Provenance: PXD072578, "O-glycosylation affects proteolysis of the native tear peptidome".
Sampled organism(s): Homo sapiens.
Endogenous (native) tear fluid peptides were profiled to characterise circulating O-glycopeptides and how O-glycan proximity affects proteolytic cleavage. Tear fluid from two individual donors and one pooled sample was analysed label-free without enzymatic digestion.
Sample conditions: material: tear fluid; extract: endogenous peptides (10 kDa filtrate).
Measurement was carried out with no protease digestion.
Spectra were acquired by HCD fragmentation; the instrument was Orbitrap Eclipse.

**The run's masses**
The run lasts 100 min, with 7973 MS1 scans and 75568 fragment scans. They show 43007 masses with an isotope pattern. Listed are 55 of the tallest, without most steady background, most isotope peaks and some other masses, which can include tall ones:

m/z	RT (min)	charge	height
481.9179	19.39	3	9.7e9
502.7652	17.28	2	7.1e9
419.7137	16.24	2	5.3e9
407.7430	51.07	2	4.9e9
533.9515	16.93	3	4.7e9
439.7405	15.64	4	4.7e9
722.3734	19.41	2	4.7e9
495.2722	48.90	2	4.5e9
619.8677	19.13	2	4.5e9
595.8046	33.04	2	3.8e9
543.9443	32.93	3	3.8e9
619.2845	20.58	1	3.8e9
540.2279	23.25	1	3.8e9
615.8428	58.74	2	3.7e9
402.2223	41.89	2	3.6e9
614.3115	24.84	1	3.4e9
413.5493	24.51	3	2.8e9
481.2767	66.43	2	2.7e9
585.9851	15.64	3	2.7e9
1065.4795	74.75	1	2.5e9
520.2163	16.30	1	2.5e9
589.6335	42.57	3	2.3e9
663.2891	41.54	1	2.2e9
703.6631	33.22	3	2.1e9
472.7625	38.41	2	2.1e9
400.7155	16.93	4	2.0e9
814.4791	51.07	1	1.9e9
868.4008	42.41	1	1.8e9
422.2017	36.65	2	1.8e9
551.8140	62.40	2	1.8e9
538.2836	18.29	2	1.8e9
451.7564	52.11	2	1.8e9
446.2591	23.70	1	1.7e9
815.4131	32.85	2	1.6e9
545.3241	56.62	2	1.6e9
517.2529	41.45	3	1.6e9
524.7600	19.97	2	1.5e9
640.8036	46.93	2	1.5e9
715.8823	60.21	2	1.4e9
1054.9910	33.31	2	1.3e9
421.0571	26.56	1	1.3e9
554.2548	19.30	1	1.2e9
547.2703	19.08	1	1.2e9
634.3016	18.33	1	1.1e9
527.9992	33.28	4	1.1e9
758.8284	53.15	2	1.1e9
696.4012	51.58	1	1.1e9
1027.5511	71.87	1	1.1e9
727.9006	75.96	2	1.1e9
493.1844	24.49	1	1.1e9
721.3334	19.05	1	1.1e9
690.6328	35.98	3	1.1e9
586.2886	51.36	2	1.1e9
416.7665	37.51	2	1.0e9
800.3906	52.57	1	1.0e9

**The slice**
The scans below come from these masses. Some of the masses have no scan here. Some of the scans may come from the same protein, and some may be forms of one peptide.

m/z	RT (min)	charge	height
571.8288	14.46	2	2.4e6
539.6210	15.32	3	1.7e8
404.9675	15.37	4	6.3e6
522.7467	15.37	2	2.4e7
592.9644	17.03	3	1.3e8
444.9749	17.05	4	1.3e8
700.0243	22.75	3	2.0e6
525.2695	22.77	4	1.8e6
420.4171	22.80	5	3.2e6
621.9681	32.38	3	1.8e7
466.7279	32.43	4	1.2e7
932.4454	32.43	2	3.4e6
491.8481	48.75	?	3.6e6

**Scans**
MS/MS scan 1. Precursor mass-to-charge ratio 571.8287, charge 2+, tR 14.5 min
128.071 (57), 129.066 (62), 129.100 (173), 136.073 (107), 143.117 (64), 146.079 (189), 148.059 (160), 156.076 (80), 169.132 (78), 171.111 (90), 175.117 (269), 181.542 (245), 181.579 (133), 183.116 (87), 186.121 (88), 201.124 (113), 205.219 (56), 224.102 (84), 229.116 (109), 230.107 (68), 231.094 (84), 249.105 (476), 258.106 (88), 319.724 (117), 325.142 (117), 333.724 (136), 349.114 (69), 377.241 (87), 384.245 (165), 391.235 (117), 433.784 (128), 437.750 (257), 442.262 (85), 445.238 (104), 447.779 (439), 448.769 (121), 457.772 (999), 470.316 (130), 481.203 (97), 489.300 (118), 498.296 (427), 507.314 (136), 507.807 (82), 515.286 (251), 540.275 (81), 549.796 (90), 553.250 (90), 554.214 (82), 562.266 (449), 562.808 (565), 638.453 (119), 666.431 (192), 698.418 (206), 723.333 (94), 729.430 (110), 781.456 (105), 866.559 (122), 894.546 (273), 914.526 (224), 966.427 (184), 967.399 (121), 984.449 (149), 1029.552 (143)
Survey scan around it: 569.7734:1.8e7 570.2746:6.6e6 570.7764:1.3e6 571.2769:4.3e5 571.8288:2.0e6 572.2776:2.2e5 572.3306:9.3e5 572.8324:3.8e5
Shortlist:
1. LDGKRKPVTE - 0.99
From: Lactotransferrin (LTF, P02788)
Assignments: y1 (148.059) | y2 (249.105) | y4 (445.238) | y6 (729.430) | y8 (914.526) | y8++ (457.772) | y9 (1029.552) | y9++ (515.286) | b2 (229.116) | b6 (698.418) | b8 (894.546) | b8++ (447.779) | b9++ (498.296) | y2-H2O (231.094) | y8-H2O++ (448.769) | b9-H2O++ (489.300) | a2 (201.124) | internal GK (186.121) | internal GKRK (470.316)

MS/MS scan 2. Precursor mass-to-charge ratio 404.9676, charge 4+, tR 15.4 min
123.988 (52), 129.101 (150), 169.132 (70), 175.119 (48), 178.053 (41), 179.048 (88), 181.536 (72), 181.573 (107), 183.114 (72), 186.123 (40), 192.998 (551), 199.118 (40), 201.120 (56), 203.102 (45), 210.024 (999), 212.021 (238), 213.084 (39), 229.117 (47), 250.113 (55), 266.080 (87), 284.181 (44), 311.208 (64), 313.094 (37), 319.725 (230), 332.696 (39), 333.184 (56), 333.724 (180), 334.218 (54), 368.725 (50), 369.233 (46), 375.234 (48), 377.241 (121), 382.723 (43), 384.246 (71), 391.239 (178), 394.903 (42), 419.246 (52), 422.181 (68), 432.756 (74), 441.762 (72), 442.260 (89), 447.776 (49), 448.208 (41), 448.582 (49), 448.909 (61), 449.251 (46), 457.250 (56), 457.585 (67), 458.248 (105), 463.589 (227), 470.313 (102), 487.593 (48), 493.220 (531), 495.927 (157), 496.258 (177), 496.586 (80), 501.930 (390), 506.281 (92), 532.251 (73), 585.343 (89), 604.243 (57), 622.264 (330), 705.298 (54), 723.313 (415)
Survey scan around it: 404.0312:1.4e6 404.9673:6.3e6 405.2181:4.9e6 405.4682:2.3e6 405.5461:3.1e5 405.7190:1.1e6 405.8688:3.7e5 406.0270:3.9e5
Compared with scan 1, the neutral mass is about 474.20 Da heavier. The peaks in common include that scan's b2 and b8++. Moved by the same mass: that scan's y1 to 622.264 (y5 here), y2 to 723.313 (y6 here).
Shortlist:
1. LDGKRKPVTEARSC(cam) - 0.99
From: Lactotransferrin (LTF, P02788)
Assignments: y1 (179.048) | y2 (266.080) | y3 (422.181) | y4 (493.220) | y5 (622.264) | y6 (723.313) | y12+++ (463.589) | y13+++ (501.930) | b2 (229.117) | b8++ (447.776) | y5-H2O (604.243) | y6-H2O (705.298) | a2 (201.120) | internal DGKR (457.250)

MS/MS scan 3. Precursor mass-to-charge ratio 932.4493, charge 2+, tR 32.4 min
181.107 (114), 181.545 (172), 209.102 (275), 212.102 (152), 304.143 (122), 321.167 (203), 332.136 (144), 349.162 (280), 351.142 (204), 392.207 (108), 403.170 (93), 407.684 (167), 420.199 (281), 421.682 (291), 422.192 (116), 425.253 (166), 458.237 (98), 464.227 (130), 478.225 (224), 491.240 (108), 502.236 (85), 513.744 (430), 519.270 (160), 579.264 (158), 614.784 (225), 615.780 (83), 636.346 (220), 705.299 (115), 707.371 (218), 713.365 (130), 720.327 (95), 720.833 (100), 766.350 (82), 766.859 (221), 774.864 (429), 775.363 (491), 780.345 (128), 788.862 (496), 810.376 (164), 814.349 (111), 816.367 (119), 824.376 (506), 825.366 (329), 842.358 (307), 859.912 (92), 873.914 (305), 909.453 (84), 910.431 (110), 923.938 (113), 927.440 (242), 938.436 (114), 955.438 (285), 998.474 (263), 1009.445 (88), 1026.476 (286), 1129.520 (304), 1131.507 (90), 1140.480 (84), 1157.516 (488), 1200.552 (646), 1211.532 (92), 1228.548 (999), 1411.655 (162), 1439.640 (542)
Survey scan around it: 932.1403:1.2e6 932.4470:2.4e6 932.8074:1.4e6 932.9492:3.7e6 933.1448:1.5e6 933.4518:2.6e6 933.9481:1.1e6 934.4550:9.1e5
Shortlist:
1. TEARSC(cam)HLAMAPNHAVV - 0.99
From: Lactotransferrin (LTF, P02788)
Assignments: y4 (425.253) | y6 (636.346) | y9 (909.453) | b4 (458.237) | b6 (705.299) | b7 (842.358) | b8 (955.438) | b8++ (478.225) | b9 (1026.476) | b9++ (513.744) | b10 (1157.516) | b10++ (579.264) | b11 (1228.548) | b11++ (614.784) | b13 (1439.640) | b13++ (720.327) | b14++ (788.862) | b15++ (824.376) | b16++ (873.914) | b9-NH3 (1009.445) | b10-NH3 (1140.480) | b11-NH3 (1211.532) | b14-NH3++ (780.345) | a8 (927.440) | a10 (1129.520) | a13 (1411.655) | parent-NH3++ (923.938) | internal HA-CO (181.107) | internal HA (209.102) | internal PN (212.102) | internal PNH (349.162) | internal APNH (420.199) | internal PNHAV (519.270) | b13++ M+1 (720.833)

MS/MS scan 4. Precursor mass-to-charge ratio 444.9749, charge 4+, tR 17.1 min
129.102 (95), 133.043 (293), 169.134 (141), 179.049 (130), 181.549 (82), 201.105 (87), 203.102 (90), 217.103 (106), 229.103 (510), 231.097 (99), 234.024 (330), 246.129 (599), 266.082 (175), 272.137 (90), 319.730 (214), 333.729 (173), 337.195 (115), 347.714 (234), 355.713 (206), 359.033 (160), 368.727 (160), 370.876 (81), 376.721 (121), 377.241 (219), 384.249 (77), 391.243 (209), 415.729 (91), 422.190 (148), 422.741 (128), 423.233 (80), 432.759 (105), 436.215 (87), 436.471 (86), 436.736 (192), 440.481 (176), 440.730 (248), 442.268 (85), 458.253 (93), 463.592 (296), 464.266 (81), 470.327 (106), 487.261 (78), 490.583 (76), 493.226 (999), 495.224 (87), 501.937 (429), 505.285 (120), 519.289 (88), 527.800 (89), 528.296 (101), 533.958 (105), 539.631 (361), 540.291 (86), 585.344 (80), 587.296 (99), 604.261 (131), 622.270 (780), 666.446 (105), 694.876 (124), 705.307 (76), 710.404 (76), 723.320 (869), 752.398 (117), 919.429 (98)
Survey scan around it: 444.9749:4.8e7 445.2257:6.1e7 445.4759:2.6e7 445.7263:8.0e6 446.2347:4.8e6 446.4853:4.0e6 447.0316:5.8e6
Against scan 2, this peptide measures about 160.03 Da heavier. The peaks in common include scan 2's y1, y2, y3, y4, y5, y6, y12+++ and y13+++. Shifted by that mass, divided by the ion's charge: scan 2's b8++ to 527.800 (b9++ here).
Shortlist:
1. C(cam)LDGKRKPVTEARSC(cam) - 0.99
From: Lactotransferrin (LTF, P02788)
Assignments: y1 (179.049) | y2 (266.082) | y3 (422.190) | y4 (493.226) | y5 (622.270) | y6 (723.320) | y8 (919.429) | y12++ (694.876) | y12+++ (463.592) | y13++ (752.398) | y13+++ (501.937) | y14+++ (539.631) | b9++ (527.800) | y5-H2O (604.261) | y6-H2O (705.307) | b9-NH3++ (519.289) | a1 (133.043) | a2 (246.129) | parent-H2O++++ (440.481) | parent-NH3++++ (440.730) | internal GKRK (470.327)

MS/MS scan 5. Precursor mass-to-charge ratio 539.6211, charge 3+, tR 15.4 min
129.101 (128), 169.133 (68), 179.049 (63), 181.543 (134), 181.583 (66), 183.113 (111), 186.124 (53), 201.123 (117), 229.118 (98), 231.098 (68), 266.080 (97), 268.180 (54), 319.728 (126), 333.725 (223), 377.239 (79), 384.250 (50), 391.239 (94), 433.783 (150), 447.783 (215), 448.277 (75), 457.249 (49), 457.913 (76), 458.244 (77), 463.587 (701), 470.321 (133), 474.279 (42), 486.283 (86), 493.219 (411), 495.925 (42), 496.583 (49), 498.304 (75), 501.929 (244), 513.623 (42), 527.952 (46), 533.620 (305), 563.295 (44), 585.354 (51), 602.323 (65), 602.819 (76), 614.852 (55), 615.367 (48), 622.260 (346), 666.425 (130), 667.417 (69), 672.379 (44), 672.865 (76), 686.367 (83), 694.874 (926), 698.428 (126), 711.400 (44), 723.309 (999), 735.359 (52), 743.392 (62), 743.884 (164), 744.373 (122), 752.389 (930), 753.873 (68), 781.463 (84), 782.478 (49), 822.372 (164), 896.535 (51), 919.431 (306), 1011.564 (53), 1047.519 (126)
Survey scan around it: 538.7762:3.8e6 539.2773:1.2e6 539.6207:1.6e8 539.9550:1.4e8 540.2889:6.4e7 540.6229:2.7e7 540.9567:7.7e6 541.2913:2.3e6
The same neutral mass as scan 2, at another charge and at about the same time. Recurring here: that scan's b8++, y1, y2, y4, y5, y6, y12+++ and y13+++.
Shortlist:
1. LDGKRKPVTEARSC(cam) - 0.99
From: Lactotransferrin (LTF, P02788)
Assignments: y1 (179.049) | y2 (266.080) | y4 (493.219) | y5 (622.260) | y6 (723.309) | y7 (822.372) | y8 (919.431) | y9 (1047.519) | y10++ (602.323) | y12++ (694.874) | y12+++ (463.587) | y13++ (752.389) | y13+++ (501.929) | b2 (229.118) | b6 (698.428) | b8++ (447.783) | b9++ (498.304) | y12-NH3++ (686.367) | y13-H2O++ (743.392) | y13-NH3++ (743.884) | b13-NH3++ (711.400) | a2 (201.123) | parent-H2O+++ (533.620) | internal GK (186.124) | internal TE (231.098) | internal DGKR (457.249) | internal GKRK (470.321)

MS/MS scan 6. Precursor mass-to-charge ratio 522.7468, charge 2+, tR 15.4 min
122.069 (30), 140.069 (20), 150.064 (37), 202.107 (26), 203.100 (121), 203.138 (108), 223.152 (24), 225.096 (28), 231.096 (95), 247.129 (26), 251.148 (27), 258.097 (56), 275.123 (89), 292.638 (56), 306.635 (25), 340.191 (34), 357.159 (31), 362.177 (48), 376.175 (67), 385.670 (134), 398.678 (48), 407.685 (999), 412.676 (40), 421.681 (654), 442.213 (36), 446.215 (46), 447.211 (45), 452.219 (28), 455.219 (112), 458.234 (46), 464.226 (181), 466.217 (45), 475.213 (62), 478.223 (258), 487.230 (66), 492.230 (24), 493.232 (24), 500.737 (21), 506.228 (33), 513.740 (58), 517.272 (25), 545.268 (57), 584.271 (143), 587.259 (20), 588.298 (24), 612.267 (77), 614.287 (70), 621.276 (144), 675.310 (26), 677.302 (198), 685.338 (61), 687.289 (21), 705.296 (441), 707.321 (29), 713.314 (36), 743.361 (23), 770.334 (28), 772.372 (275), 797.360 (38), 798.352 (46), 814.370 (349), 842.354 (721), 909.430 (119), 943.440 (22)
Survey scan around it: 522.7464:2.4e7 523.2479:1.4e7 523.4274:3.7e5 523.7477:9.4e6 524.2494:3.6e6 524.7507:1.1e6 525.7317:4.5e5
Against scan 3, the neutral mass is about 819.40 Da lighter. Shared peaks include that scan's b4, b6, b7 and b8++.
Shortlist:
1. TEARSC(cam)HLA - 0.99
From: Lactotransferrin (LTF, P02788)
Assignments: y2 (203.138) | y5 (587.259) | y6 (743.361) | y8 (943.440) | b2 (231.096) | b4 (458.234) | b5 (545.268) | b6 (705.296) | b7 (842.354) | b7++ (421.681) | b8++ (478.223) | b6-H2O (687.289) | b7-H2O++ (412.676) | a2 (203.100) | a5 (517.272) | a6 (677.302) | parent-H2O++ (513.740)

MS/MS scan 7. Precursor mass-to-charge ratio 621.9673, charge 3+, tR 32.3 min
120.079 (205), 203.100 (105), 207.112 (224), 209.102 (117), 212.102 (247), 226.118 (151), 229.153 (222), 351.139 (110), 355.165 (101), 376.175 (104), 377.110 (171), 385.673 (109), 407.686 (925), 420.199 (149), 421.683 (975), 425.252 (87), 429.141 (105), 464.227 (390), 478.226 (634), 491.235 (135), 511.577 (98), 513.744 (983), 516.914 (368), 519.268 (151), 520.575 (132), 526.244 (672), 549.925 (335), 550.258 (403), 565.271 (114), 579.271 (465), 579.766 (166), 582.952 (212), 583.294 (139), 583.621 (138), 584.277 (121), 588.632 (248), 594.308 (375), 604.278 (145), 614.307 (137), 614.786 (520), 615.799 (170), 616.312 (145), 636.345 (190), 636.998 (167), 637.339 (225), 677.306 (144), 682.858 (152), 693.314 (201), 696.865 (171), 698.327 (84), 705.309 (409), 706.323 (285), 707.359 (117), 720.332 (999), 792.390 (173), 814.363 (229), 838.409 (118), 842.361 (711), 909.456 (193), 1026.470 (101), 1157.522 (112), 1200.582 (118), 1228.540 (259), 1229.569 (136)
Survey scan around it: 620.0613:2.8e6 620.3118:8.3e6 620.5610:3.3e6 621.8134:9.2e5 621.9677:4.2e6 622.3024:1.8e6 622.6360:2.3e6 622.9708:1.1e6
Same neutral mass as scan 3, at another charge and at about the same time. The peaks in common include scan 3's b10, b10++, b11, b11++, b13++, y4, y6 and y9.
Shortlist:
1. TEARSC(cam)HLAMAPNHAVV - 0.90
From: Lactotransferrin (LTF, P02788)
Assignments: y4 (425.252) | y6 (636.345) | y8 (838.409) | y9 (909.456) | b6 (705.309) | b7 (842.361) | b7++ (421.683) | b8++ (478.226) | b9 (1026.470) | b9++ (513.744) | b10 (1157.522) | b10++ (579.271) | b11 (1228.540) | b11++ (614.786) | b13++ (720.332) | a2 (203.100) | a6 (677.306) | a7 (814.363) | internal HA (209.102) | internal PN (212.102) | internal APNH (420.199) | internal PNHAV (519.268)

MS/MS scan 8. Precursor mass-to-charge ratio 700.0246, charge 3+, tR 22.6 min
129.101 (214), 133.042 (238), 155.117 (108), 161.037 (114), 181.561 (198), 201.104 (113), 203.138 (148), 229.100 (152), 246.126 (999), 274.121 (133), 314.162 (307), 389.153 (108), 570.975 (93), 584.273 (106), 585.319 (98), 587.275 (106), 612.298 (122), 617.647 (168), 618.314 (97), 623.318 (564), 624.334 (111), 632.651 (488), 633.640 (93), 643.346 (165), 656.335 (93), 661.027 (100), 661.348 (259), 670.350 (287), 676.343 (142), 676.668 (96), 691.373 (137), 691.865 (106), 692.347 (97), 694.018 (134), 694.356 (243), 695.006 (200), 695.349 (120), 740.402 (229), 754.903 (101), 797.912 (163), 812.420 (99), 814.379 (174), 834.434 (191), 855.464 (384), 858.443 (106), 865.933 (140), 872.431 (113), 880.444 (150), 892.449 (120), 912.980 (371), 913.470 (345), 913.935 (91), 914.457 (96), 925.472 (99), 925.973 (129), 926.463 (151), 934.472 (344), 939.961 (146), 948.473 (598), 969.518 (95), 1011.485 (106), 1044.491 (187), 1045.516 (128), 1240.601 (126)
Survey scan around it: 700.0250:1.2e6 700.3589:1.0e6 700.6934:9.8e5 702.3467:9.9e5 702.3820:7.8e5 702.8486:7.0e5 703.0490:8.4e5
Compared with scan 4, this peptide measures about 321.18 Da heavier. Moved by the same mass, divided by the ion's charge: scan 4's y6 to 1044.491 (y9 here), y8 to 1240.601 (y11 here), y12++ to 855.464 (y15++ here), y13++ to 912.980 (y16++ here).
Shortlist:
1. C(cam)LDGKRKPVTEARSC(cam)HLA - 0.90
From: Lactotransferrin (LTF, P02788)
Assignments: y2 (203.138) | y9 (1044.491) | y11 (1240.601) | y15++ (855.464) | y16++ (912.980) | y17++ (969.518) | b2 (274.121) | b3 (389.153) | b16++ (948.473) | y11-NH3++ (612.298) | y12-NH3++ (676.343) | b16-NH3++ (939.961) | a1 (133.042) | a2 (246.126) | parent-H2O+++ (694.018) | parent-NH3+++ (694.356)

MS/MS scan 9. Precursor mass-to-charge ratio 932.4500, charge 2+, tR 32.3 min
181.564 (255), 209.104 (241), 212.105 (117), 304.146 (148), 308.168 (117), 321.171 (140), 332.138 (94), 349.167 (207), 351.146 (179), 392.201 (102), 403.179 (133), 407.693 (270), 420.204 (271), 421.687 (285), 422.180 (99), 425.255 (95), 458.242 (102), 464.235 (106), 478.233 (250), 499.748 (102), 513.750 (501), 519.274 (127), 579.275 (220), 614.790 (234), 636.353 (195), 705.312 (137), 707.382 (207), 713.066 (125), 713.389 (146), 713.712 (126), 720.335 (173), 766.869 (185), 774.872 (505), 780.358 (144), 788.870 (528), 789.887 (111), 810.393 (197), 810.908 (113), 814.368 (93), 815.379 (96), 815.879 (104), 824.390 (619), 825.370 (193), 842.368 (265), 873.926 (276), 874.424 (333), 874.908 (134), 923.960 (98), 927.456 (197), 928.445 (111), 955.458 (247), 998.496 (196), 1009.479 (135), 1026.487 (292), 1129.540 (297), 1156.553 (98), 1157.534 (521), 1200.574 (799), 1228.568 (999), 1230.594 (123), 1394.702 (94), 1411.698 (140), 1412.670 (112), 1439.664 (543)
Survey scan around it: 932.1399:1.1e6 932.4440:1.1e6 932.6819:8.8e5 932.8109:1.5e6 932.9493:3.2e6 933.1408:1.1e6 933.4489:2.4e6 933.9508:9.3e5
Same precursor as scan 3 and at about the same time. The peaks in common include that scan's b11++, b13, b13++, b14++, b15++, b16++, y4 and y6.
Shortlist:
1. TEARSC(cam)HLAMAPNHAVV - 0.99
From: Lactotransferrin (LTF, P02788)
Assignments: y4 (425.255) | y6 (636.353) | y7 (707.382) | b4 (458.242) | b6 (705.312) | b7 (842.368) | b8 (955.458) | b8++ (478.233) | b9 (1026.487) | b9++ (513.750) | b10 (1157.534) | b10++ (579.275) | b11 (1228.568) | b11++ (614.790) | b13 (1439.664) | b13++ (720.335) | b14++ (788.870) | b15++ (824.390) | b16++ (873.926) | b9-NH3 (1009.479) | b14-NH3++ (780.358) | b15-H2O++ (815.379) | b15-NH3++ (815.879) | a7 (814.368) | a8 (927.456) | a9 (998.496) | a10 (1129.540) | a11 (1200.574) | parent-NH3++ (923.960) | internal HA (209.104) | internal PN (212.105) | internal PNH (349.167) | internal APNH (420.204) | internal PNHAV (519.274) | b16++ M+1 (874.424)

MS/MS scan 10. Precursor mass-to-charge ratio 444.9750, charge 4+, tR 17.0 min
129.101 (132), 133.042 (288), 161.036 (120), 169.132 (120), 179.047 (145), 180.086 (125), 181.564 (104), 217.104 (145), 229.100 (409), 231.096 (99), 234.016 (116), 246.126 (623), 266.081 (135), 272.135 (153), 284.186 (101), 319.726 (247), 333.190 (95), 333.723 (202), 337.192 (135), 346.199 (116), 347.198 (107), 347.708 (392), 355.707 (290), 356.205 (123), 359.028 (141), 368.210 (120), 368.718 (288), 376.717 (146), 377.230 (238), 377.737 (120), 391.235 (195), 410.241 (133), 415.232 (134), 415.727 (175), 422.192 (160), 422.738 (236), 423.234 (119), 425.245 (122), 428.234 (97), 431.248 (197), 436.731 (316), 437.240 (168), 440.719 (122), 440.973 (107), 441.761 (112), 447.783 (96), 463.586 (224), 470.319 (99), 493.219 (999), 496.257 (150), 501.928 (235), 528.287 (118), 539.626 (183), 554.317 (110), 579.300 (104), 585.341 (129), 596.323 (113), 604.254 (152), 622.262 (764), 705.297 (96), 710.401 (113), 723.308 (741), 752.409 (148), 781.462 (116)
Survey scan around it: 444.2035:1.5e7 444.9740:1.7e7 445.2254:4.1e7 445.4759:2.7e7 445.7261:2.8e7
The same precursor as scan 4 and at about the same time. The peaks in common include scan 4's y1, y2, y4, y5, y6, y12+++, y13+++ and y14+++.
Shortlist:
1. C(cam)LDGKRKPVTEARSC(cam) - 0.99
From: Lactotransferrin (LTF, P02788)
Assignments: y1 (179.047) | y2 (266.081) | y4 (493.219) | y5 (622.262) | y6 (723.308) | y12+++ (463.586) | y13+++ (501.928) | y14+++ (539.626) | y1-H2O (161.036) | y5-H2O (604.254) | y6-H2O (705.297) | a1 (133.042) | a2 (246.126) | parent-NH3++++ (440.719) | internal GKRK (470.319) | parent-NH3++++ M+1 (440.973)

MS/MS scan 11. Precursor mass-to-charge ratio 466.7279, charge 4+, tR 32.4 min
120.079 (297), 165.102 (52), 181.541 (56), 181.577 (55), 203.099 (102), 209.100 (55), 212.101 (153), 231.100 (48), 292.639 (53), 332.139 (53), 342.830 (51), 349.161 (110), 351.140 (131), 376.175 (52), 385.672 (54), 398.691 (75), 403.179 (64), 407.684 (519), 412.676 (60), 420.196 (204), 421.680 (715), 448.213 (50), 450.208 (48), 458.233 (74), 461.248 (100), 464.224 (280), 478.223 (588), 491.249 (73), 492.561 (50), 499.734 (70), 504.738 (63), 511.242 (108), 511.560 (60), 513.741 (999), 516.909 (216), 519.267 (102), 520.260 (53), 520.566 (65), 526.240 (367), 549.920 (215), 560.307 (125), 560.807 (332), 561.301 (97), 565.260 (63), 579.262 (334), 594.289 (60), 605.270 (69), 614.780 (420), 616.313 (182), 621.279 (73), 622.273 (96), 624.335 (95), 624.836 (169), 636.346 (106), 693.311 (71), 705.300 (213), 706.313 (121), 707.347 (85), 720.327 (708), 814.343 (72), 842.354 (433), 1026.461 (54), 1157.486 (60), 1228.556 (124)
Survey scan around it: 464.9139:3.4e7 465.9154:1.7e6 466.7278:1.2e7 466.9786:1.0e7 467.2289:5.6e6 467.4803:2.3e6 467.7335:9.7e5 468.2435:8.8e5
Same neutral mass as scan 3, in a different charge state and at about the same time. The peaks in common include that scan's b7, b8++, b9++, b10++, b11, b11++, b13++ and y6.
Shortlist:
1. TEARSC(cam)HLAMAPNHAVV - 0.99
From: Lactotransferrin (LTF, P02788)
Assignments: y6 (636.346) | b4 (458.233) | b6 (705.300) | b7 (842.354) | b7++ (421.680) | b8++ (478.223) | b9++ (513.741) | b9+++ (342.830) | b10++ (579.262) | b11 (1228.556) | b11++ (614.780) | b13++ (720.327) | b14+++ (526.240) | b15+++ (549.920) | b7-H2O++ (412.676) | b9-H2O++ (504.738) | a2 (203.099) | internal PN (212.101) | internal PNH (349.161) | internal APNH (420.196) | internal PNHAV (519.267)

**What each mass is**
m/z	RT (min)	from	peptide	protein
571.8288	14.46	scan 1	LDGKRKPVTE	LTF
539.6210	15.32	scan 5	LDGKRKPVTEARSC(cam)	LTF
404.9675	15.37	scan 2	LDGKRKPVTEARSC(cam)	LTF
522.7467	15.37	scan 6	TEARSC(cam)HLA	LTF
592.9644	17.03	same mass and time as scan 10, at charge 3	C(cam)LDGKRKPVTEARSC(cam)	LTF
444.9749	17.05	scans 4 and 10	C(cam)LDGKRKPVTEARSC(cam)	LTF
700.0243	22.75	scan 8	C(cam)LDGKRKPVTEARSC(cam)HLA	LTF
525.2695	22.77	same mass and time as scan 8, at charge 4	C(cam)LDGKRKPVTEARSC(cam)HLA	LTF
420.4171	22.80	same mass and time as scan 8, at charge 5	C(cam)LDGKRKPVTEARSC(cam)HLA	LTF
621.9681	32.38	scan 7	TEARSC(cam)HLAMAPNHAVV	LTF
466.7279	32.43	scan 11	TEARSC(cam)HLAMAPNHAVV	LTF
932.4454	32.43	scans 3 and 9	TEARSC(cam)HLAMAPNHAVV	LTF
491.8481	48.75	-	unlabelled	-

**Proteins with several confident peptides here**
- Scans 1, 2, 3, 4, 5, 6, 7, 8, 9, 10 and 11: 6 peptides of Lactotransferrin (LTF, P02788). These scans cover residues 594-619 of its 710 residues.